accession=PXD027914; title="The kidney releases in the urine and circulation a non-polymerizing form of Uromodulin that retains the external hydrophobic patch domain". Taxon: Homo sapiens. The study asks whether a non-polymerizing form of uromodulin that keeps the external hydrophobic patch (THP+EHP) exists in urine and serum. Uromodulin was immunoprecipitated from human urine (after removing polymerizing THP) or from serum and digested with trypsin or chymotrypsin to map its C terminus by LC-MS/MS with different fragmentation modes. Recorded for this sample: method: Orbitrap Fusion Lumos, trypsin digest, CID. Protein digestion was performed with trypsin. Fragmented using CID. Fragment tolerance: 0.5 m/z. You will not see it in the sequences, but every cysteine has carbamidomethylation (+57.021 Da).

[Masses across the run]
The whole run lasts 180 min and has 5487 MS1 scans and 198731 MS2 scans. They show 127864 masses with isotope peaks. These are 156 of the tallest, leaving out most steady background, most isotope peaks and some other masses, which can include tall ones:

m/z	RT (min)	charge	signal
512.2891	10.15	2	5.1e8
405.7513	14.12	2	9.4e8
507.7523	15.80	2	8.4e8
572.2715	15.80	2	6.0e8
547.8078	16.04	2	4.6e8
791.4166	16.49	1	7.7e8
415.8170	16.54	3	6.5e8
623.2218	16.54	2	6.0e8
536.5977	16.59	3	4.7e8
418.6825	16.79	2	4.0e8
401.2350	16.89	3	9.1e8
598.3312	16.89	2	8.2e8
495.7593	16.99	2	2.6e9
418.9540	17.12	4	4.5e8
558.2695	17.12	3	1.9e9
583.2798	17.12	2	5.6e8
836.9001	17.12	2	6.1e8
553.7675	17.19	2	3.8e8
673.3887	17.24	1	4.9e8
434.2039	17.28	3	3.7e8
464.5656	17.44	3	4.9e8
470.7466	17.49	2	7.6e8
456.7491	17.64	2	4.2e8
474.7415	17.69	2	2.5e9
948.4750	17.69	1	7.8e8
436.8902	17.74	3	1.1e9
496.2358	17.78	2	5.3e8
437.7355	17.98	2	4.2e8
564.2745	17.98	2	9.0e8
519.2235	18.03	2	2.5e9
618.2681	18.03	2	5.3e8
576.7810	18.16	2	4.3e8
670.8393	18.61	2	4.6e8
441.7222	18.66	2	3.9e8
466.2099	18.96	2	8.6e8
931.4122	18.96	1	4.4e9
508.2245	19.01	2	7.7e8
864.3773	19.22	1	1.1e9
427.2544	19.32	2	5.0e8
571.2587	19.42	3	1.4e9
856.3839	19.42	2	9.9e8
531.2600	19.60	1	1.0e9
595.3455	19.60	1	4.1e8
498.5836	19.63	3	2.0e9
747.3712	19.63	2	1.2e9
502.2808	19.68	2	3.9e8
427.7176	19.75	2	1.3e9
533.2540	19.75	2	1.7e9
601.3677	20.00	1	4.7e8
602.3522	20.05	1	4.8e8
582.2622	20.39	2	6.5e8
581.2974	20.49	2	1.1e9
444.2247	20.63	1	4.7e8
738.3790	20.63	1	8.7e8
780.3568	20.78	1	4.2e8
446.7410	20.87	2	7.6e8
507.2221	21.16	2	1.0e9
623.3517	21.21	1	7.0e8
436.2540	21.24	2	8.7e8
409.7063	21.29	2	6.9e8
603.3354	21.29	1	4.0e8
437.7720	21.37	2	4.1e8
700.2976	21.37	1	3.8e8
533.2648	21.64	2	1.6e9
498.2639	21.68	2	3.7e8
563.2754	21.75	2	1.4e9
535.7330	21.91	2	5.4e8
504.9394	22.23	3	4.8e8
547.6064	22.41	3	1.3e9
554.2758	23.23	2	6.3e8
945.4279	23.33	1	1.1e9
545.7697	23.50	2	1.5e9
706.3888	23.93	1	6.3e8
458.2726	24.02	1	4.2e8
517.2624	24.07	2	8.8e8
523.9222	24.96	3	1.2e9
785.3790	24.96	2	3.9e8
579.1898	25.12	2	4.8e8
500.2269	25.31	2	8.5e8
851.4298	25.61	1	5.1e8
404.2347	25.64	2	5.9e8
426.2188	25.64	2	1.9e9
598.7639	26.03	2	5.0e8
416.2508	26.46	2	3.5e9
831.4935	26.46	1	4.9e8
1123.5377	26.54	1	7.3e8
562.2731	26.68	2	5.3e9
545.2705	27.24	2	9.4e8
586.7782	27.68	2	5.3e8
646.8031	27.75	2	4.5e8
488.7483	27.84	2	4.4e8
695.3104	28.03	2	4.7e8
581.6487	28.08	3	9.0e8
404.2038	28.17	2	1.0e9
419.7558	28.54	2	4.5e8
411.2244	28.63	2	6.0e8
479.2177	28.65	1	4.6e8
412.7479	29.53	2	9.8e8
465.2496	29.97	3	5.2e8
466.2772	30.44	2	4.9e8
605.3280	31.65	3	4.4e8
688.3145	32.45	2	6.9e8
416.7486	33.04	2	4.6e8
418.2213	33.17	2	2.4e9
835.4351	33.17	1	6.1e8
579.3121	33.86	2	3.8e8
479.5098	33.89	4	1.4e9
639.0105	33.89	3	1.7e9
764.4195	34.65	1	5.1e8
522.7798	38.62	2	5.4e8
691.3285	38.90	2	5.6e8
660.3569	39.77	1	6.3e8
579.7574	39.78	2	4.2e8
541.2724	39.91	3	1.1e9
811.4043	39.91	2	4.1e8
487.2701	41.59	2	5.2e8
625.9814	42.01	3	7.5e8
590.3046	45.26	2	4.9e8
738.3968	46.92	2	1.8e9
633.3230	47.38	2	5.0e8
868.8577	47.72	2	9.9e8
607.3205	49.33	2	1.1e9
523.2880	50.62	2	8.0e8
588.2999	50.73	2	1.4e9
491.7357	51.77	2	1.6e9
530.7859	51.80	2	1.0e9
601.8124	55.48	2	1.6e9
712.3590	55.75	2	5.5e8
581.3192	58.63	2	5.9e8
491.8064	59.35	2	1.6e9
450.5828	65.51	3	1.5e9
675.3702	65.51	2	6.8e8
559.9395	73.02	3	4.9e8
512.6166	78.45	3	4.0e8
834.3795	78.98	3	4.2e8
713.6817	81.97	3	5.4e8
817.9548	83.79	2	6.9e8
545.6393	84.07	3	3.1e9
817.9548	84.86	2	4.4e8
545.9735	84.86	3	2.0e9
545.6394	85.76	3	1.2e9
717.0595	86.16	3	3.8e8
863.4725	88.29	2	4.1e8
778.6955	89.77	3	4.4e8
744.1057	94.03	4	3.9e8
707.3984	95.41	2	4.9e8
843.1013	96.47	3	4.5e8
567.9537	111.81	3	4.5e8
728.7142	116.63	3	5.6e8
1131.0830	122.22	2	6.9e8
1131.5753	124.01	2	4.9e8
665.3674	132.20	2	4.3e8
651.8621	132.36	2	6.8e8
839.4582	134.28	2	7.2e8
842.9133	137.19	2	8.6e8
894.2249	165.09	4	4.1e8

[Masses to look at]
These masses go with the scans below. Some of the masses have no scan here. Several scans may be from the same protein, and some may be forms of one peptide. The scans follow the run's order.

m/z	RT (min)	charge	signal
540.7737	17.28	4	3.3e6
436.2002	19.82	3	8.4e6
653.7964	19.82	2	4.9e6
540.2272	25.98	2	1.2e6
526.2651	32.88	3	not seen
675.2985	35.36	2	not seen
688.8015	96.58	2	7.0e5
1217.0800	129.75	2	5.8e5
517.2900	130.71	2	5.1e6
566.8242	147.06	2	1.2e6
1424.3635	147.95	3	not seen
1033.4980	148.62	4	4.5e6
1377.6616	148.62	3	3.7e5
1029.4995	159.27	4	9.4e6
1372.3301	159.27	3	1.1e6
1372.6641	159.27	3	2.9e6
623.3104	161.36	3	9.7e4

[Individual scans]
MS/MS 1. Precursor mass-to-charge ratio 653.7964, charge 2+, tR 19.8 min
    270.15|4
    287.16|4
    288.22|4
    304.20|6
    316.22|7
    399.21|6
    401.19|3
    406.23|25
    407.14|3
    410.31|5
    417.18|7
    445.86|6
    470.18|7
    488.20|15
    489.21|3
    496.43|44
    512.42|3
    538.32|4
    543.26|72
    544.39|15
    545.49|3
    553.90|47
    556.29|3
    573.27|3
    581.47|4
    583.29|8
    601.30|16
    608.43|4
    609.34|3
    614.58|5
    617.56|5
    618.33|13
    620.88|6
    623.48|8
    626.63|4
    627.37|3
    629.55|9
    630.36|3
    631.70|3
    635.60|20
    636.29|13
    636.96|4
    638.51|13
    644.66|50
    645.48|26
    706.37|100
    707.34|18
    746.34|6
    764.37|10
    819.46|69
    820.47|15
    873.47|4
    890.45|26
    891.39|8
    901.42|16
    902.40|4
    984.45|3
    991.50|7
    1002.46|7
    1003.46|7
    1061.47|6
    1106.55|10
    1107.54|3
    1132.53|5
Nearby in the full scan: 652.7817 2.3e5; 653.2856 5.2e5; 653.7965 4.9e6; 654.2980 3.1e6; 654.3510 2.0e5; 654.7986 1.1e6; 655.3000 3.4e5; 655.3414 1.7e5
Potential peptides:
1. AEDTALYHCAR (prob. 0.99)
Ion assignments:
316.22 b3
399.21 b4-H2O
406.23 y3
407.14 y3 M+1
410.31 y6^2+
417.18 b4
445.86 y7^2+
470.18 b5-H2O
488.20 b5
489.21 b5 M+1
496.43 y8^2+
543.26 y4
544.39 y4 M+1
553.90 y9^2+
573.27 a6
583.29 b6-H2O
601.30 b6
618.33 y10^2+
644.66 p-H2O^2+
706.37 y5
707.34 y5 M+1
746.34 b7-H2O
764.37 b7
819.46 y6
820.47 y6 M+1
890.45 y7
891.39 y7 M+1
901.42 b8
902.40 b8 M+1
991.50 y8
1061.47 b9
1106.55 y9
1107.54 y9 M+1
1132.53 b10

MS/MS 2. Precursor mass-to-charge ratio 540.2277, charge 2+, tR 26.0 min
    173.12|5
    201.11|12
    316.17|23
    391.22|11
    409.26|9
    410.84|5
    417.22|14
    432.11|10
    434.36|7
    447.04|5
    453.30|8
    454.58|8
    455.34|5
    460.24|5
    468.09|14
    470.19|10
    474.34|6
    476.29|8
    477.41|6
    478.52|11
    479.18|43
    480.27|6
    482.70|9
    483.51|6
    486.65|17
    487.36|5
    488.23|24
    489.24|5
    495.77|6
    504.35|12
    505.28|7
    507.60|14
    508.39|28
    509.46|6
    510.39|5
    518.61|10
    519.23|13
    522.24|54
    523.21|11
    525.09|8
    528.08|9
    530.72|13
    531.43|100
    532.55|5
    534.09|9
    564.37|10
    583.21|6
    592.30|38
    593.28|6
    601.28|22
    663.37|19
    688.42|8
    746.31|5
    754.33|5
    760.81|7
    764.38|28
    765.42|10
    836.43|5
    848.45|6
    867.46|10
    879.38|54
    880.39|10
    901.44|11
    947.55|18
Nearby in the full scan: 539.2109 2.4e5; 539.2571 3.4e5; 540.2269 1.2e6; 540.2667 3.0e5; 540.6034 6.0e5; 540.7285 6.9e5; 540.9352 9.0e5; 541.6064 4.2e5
Compared with scan 1, this peptide measures about 227.14 Da lighter. Shared peaks include scan 1's b4, b5, b6 and b8. Moved by the same mass: that scan's y5 to 479.18 (y3 here), y6 to 592.30 (y4 here), y7 to 663.37 (y5 here), y9 to 879.38 (y7 here).
Potential peptides:
1. AEDTALYHC (prob. 0.99)
Ion assignments:
173.12 a2
201.11 b2
316.17 y2 or b3
417.22 b4
460.24 a5
470.19 b5-H2O
479.18 y3
480.27 y3 M+1
488.23 b5
489.24 b5 M+1
495.77 y8-H2O^2+
531.43 p-H2O^2+
583.21 b6-H2O
592.30 y4
593.28 y4 M+1
601.28 b6
663.37 y5
764.38 y6 or b7
879.38 y7
880.39 y7 M+1
901.44 b8

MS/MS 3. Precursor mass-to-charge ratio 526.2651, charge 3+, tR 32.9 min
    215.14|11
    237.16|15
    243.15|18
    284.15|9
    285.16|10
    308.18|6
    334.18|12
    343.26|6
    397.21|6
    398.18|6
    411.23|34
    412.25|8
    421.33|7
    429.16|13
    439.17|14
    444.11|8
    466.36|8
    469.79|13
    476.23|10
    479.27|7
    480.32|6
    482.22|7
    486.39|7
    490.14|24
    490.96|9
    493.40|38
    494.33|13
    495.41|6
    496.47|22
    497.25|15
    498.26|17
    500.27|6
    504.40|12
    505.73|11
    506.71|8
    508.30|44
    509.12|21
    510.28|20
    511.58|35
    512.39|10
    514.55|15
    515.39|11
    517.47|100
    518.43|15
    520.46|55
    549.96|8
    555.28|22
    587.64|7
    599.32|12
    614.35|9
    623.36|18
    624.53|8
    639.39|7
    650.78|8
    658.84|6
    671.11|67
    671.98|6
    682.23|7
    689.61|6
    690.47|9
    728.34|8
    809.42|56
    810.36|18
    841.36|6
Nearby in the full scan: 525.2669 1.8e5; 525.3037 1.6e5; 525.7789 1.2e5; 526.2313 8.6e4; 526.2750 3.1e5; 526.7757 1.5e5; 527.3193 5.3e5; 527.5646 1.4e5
Potential peptides:
1. VHLEKEIETYCR (prob. 0.99)
Ion assignments:
237.16 b2
421.33 y6^2+
479.27 b4
490.14 b8^2+
493.40 y11^3+
498.26 y3
520.46 p-H2O^3+
549.96 y8^2+
599.32 y4
614.35 y9^2+
671.11 y10^2+
728.34 y5
841.36 y6

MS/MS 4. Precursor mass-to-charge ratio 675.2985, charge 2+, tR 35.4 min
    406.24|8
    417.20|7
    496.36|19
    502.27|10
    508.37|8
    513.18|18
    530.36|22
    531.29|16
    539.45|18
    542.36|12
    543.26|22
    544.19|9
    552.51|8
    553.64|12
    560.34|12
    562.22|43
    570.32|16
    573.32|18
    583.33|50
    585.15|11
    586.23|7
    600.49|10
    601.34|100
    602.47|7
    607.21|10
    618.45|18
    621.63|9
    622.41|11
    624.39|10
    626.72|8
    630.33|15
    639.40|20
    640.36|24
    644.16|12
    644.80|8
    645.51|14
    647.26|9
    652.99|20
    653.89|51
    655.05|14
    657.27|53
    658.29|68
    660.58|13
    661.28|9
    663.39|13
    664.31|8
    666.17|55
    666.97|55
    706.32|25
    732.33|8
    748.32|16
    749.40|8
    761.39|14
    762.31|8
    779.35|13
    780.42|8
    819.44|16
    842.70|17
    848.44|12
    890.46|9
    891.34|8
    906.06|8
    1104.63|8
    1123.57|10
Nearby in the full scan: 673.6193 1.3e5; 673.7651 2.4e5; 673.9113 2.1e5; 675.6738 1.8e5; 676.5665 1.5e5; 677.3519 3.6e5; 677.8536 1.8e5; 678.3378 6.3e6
Compared with scan 1, the neutral mass is about 43.00 Da heavier. The peaks in common include scan 1's y3, y4, y5, y6, y7, y8^2+ and y10^2+. Moved by the same mass: scan 1's b6 to 644.16, b9 to 1104.63.
Potential peptides:
1. [Carbamyl]-AEDTALYHCAR (prob. 0.80)
Ion assignments:
406.24 y3
496.36 y8^2+
513.18 b5-H2O
543.26 y4
544.19 y4 M+1
618.45 y10^2+
644.16 b6
666.17 p-H2O^2+
706.32 y5
819.44 y6
890.46 y7
1104.63 b9

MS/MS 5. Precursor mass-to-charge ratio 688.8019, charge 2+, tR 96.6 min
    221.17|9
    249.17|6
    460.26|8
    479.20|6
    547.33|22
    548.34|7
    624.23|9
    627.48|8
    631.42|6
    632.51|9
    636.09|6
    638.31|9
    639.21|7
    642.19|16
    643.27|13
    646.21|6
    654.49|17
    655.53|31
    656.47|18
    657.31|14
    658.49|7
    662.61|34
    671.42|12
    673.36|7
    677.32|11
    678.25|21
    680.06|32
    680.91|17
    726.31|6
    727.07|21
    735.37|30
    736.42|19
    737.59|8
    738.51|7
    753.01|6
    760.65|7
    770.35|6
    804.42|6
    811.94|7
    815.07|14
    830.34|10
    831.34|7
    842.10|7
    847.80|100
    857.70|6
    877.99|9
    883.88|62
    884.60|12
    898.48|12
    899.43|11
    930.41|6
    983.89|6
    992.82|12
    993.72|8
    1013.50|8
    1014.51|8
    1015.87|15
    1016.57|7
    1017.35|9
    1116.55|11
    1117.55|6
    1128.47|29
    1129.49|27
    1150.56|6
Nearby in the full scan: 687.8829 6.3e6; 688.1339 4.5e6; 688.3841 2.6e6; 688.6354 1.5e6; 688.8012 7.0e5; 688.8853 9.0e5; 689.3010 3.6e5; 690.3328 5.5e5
Potential peptides:
1. TFDDYGMSWVR (prob. 0.99)
Ion assignments:
221.17 a2
249.17 b2
460.26 y3
479.20 b4
547.33 y4
548.34 y4 M+1
624.23 b5-H2O
638.31 y10^2+
642.19 b5
678.25 y5
680.06 p-H2O^2+
735.37 y6
830.34 b7
898.48 y7
1013.50 y8
1128.47 y9

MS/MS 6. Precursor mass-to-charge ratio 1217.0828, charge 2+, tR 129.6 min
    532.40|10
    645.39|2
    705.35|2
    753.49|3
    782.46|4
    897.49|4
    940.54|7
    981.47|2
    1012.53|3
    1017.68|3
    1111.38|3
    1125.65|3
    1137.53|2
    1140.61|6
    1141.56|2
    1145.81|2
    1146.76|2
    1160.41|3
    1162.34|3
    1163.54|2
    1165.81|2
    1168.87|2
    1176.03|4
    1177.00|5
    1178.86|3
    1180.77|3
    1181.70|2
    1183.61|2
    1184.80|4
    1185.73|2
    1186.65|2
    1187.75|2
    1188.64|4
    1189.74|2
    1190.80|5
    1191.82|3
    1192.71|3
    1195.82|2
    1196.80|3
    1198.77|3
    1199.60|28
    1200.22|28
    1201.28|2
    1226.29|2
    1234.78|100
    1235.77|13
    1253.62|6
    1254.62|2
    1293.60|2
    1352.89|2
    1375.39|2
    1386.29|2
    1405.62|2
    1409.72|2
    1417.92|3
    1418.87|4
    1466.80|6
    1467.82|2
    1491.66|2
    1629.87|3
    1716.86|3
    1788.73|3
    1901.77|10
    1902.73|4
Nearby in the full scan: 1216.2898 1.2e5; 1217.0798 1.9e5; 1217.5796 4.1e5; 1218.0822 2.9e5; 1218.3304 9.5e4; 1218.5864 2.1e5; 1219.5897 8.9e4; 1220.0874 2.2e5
Potential peptides:
1. YFQN[Deamidated]YSYGGVIQDDHIPFLR (prob. 0.70)
2. YFQ[Deamidated]NYSYGGVIQDDHIPFLR (prob. 0.25)
Ion assignments (top candidate):
532.40 y4
645.39 y5
705.35 y12^2+
782.46 y6
897.49 y7
940.54 y16^2+
1012.53 y8
1140.61 y9
1141.56 y9 M+1
1253.62 y10
1254.62 y10 M+1
1293.60 b11
1409.72 y12
1466.80 y13
1467.82 y13 M+1
1629.87 y14
1716.86 y15
1788.73 b15
1901.77 b16
1902.73 b16 M+1

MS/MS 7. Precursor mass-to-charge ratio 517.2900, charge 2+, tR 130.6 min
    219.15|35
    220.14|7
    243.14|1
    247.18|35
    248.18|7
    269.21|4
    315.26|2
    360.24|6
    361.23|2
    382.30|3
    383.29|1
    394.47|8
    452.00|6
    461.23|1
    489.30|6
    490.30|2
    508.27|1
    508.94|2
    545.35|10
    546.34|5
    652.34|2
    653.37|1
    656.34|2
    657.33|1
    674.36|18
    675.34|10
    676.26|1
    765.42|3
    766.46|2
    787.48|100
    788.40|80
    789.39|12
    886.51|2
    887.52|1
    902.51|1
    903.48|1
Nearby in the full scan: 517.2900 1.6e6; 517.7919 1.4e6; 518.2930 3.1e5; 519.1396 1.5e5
Potential peptides:
1. FVLEYLHL (prob. 0.99)
Ion assignments:
219.15 a2
247.18 b2
269.21 y2
360.24 b3
361.23 b3 M+1
382.30 y3
383.29 y3 M+1
394.47 y6^2+
489.30 b4
490.30 b4 M+1
545.35 y4
652.34 b5
656.34 y5-H2O
674.36 y5
675.34 y5 M+1
765.42 b6
787.48 y6
886.51 y7
887.52 y7 M+1
902.51 b7

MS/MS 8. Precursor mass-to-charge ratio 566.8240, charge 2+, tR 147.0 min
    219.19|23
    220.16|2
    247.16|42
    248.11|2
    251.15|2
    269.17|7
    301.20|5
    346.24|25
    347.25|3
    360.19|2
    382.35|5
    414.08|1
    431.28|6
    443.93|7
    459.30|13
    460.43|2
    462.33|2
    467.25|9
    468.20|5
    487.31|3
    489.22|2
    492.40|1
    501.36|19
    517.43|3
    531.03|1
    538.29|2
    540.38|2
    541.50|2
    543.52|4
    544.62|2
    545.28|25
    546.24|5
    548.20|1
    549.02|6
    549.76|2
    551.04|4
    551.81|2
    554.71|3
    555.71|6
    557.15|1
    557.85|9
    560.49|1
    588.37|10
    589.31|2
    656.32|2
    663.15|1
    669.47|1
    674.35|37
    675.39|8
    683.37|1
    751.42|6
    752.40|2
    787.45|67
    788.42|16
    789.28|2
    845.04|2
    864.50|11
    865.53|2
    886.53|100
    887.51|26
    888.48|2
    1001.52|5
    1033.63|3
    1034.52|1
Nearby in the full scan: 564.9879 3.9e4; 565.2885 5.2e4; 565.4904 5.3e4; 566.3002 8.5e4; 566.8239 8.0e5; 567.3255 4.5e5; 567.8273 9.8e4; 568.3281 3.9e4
Relative to scan 7, the neutral mass is about 99.07 Da heavier. The peaks in common include that scan's y2, y3, y4, y5, y6 and y7. Shifted by that mass: that scan's b2 to 346.24 (b3 here), b3 to 459.30 (b4 here), b4 to 588.37 (b5 here), b5 to 751.42 (b6 here), b6 to 864.50 (b7 here).
Potential peptides:
1. VFVLEYLHL (prob. 0.99)
Ion assignments:
219.19 a2
247.16 b2
251.15 y2-H2O
269.17 y2
346.24 b3
382.35 y3
431.28 a4
443.93 y7^2+
459.30 b4
460.43 b4 M+1
501.36 b8^2+
517.43 y8^2+
545.28 y4
546.24 y4 M+1
557.85 p-H2O^2+
588.37 b5
589.31 b5 M+1
656.32 y5-H2O
674.35 y5
675.39 y5 M+1
751.42 b6
752.40 b6 M+1
787.45 y6
788.42 y6 M+1
864.50 b7
865.53 b7 M+1
886.53 y7
887.51 y7 M+1
1001.52 b8
1033.63 y8
1034.52 y8 M+1

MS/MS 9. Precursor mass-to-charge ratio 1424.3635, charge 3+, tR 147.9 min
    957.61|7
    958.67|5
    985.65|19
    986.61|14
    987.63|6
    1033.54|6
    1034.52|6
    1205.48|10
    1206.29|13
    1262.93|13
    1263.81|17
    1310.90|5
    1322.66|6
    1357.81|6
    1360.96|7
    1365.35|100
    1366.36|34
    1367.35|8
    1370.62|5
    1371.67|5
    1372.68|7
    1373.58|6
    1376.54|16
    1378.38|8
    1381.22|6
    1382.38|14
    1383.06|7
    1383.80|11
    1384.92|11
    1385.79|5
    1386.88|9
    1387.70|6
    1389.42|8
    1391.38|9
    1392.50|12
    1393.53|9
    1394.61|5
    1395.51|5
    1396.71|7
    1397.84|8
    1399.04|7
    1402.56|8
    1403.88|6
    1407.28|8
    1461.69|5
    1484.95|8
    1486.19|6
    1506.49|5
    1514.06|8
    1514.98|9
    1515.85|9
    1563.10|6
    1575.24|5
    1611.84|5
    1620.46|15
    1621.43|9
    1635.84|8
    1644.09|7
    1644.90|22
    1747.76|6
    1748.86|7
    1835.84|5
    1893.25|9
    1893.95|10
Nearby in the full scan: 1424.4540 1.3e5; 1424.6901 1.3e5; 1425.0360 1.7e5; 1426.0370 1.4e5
Potential peptides:
1. RGVPVLHLIPSPFPEVWHTMDDNEENLDESTIDNLNK (prob. 0.60)
Ion assignments:
985.65 b9
986.61 b9 M+1
1033.54 y9
1205.48 b21^2+
1262.93 b22^2+
1381.22 y23^2+
1396.71 b13-NH3
1747.76 y15

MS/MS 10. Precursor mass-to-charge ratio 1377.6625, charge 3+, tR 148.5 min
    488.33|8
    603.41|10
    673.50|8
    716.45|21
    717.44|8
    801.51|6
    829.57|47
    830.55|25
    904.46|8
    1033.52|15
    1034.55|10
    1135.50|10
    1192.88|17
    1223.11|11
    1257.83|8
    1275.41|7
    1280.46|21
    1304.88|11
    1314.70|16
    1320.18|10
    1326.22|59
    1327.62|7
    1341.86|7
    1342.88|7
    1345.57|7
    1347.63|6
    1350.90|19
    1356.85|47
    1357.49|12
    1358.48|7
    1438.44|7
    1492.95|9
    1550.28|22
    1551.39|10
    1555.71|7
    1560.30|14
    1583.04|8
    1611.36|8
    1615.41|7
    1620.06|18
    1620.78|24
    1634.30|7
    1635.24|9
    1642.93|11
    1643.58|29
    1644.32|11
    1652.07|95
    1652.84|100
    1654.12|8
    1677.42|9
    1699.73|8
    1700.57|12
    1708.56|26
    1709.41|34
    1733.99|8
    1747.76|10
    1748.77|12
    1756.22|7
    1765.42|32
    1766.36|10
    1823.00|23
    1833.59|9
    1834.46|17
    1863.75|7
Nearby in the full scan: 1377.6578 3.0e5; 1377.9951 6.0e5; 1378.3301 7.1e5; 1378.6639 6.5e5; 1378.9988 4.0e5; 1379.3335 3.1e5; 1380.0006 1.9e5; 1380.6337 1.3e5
Potential peptides:
1. GVPVLHLIPSPFPEVWHTM[Oxidation]DDNEENLDESTIDNLNK (prob. 0.90)
Ion assignments:
488.33 y4
603.41 y5 or b6
716.45 y6 or b7
801.51 a8
829.57 b8
830.55 b8 M+1
904.46 y8
1033.52 y9
1034.55 y9 M+1
1135.50 b20^2+
1192.88 b21^2+
1257.83 b12
1275.41 y21^2+
1583.04 b15
1642.93 y28-H2O^2+
1652.07 y28^2+
1708.56 b30^2+ or y29^2+
1747.76 y15
1748.77 y15 M+1
1833.59 y31^2+

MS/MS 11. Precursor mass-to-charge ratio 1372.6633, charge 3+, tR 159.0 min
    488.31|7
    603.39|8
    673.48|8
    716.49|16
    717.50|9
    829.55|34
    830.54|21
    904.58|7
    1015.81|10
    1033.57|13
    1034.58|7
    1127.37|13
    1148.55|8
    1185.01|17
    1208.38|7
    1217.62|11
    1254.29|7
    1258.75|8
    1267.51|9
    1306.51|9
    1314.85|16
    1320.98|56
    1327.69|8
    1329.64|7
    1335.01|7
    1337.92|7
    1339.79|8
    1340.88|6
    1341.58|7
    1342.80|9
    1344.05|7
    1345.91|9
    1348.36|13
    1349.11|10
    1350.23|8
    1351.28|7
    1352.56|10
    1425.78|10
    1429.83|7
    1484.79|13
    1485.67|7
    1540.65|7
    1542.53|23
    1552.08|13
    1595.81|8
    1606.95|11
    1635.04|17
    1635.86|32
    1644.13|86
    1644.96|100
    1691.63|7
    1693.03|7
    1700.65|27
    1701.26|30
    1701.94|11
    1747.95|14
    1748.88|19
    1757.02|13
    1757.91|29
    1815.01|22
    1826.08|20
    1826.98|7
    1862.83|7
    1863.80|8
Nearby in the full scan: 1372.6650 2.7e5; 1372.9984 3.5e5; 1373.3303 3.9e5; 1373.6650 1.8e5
Potential peptides:
1. GVPVLHLIPSPFPEVWHTMDDN[Deamidated]EENLDESTIDNLNK (prob. 0.45)
2. GVPVLHLIPSPFPEVWHTMDDNEEN[Deamidated]LDESTIDNLNK (prob. 0.15)
Ion assignments (top candidate):
488.31 y4
603.39 y5 or b6
716.49 y6 or b7
829.55 b8
830.54 b8 M+1
904.58 y8
1033.57 y9
1034.58 y9 M+1
1127.37 b20^2+
1148.55 y10
1185.01 b21^2+
1217.62 y31^3+
1258.75 y21-H2O^2+
1267.51 y21^2+
1306.51 b23^2+
1320.98 y34^3+
1484.79 b26^2+
1542.53 b27^2+
1552.08 y26^2+
1595.81 y27^2+
1606.95 b28^2+
1644.13 y28^2+
1700.65 y29^2+ or b30^2+
1815.01 b32^2+
1826.08 y31^2+
1862.83 b33-H2O^2+

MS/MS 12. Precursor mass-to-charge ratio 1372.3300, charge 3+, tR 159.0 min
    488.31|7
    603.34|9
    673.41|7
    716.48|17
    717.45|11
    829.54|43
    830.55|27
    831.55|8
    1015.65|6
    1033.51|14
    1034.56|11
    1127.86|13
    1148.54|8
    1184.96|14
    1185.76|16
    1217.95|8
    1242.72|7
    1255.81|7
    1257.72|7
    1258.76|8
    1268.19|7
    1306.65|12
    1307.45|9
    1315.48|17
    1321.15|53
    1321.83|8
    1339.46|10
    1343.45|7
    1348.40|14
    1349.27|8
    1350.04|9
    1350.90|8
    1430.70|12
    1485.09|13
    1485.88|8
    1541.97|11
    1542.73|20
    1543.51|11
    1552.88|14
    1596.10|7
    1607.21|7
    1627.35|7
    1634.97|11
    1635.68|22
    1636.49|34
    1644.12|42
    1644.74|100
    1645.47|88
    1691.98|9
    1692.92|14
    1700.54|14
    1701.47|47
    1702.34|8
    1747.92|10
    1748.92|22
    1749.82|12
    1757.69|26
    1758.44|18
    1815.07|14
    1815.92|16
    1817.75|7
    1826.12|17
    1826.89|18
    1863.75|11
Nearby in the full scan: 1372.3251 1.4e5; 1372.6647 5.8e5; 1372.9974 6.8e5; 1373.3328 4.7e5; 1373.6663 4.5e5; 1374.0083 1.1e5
Against scan 10, this peptide measures about 16.00 Da lighter. The peaks in common include that scan's b8, b12, y4 and y9. Shifted by that mass, divided by the ion's charge: scan 10's b21^2+ to 1184.96, y28^2+ to 1644.12.
Potential peptides:
1. GVPVLHLIPSPFPEVWHTMDDNEENLDESTIDNLNK (prob. 0.90)
Ion assignments:
488.31 y4
603.34 y5 or b6
716.48 y6 or b7
829.54 b8
830.55 b8 M+1
1015.65 y9-H2O
1033.51 y9
1034.56 y9 M+1
1148.54 y10
1184.96 b21^2+
1257.72 b12
1541.97 b27^2+
1542.73 y26-H2O^2+
1634.97 y28-H2O^2+
1644.12 y28^2+
1700.54 y29^2+ or b30^2+
1747.92 y15 or b31-H2O^2+

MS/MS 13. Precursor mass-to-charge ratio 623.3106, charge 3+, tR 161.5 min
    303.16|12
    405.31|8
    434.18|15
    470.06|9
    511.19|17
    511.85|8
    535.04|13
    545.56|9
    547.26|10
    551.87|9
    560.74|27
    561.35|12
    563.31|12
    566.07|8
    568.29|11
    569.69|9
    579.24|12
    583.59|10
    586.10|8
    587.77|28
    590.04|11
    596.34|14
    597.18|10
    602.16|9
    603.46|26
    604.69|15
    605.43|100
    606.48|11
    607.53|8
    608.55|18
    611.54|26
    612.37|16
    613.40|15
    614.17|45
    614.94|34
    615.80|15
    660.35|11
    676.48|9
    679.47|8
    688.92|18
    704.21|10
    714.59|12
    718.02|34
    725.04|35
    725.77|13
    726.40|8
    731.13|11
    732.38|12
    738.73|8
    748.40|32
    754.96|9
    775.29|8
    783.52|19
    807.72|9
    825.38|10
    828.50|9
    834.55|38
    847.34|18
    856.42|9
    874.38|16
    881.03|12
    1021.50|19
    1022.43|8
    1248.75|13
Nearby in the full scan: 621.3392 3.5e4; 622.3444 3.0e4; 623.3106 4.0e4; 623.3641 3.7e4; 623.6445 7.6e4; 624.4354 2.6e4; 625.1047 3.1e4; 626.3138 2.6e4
Potential peptides:
1. QM[Oxidation]CRPASSSVLYVPTR (prob. 0.80)
Ion assignments:
511.19 b9^2+ or y9^2+
551.87 b10-H2O^2+
560.74 b10^2+
748.40 y6
1021.50 y9 or b9

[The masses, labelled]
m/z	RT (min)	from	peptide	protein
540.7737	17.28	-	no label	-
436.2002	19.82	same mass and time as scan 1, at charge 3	AEDTALYHCAR	IGHV3-20
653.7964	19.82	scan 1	AEDTALYHCAR	IGHV3-20
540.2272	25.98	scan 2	AEDTALYHC	IGHV3-20
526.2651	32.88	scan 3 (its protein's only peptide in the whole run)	VHLEKEIETYCR	KRT28 (or a close relative), a contaminant (rests on one peptide)
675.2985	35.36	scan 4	[Carbamyl]-AEDTALYHCAR (uncertain)	IGHV3-20, if the peptide is right
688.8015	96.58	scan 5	TFDDYGMSWVR	IGHV3-20
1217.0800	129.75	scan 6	YFQN[Deamidated]YSYGGVIQDDHIPFLR (site uncertain)	QPCT
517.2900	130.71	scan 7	FVLEYLHL	QPCT
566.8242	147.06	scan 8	VFVLEYLHL	QPCT
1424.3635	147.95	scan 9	RGVPVLHLIPSPFPEVWHTMDDNEENLDESTIDNLNK (uncertain)	QPCT, if the peptide is right
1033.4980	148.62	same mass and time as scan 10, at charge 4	GVPVLHLIPSPFPEVWHTM[Oxidation]DDNEENLDESTIDNLNK	QPCT
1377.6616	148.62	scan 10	GVPVLHLIPSPFPEVWHTM[Oxidation]DDNEENLDESTIDNLNK	QPCT
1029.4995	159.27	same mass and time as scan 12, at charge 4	GVPVLHLIPSPFPEVWHTMDDNEENLDESTIDNLNK	QPCT
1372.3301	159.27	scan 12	GVPVLHLIPSPFPEVWHTMDDNEENLDESTIDNLNK	QPCT
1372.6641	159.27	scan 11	GVPVLHLIPSPFPEVWHTMDDN[Deamidated]EENLDESTIDNLNK (only a guess)	QPCT, if the peptide is right
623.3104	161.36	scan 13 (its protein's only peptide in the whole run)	QM[Oxidation]CRPASSSVLYVPTR (uncertain)	NFIA, if the peptide is right (rests on one peptide)

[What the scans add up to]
- Scans 1, 2 and 5: 3 peptides of Immunoglobulin heavy variable 3-20 (IGHV3-20, A0A0C4DH32). These scans cover residues 47-57 and 107-117 of its 117 residues. Scan 4 may belong here too.
- Scans 6, 7, 8, 10 and 12: 4 peptides of Glutaminyl-peptide cyclotransferase (QPCT, Q16769). These scans cover residues 293-312, 314-349 and 353-361 of its 361 residues. Scans 9 and 11 may belong here too.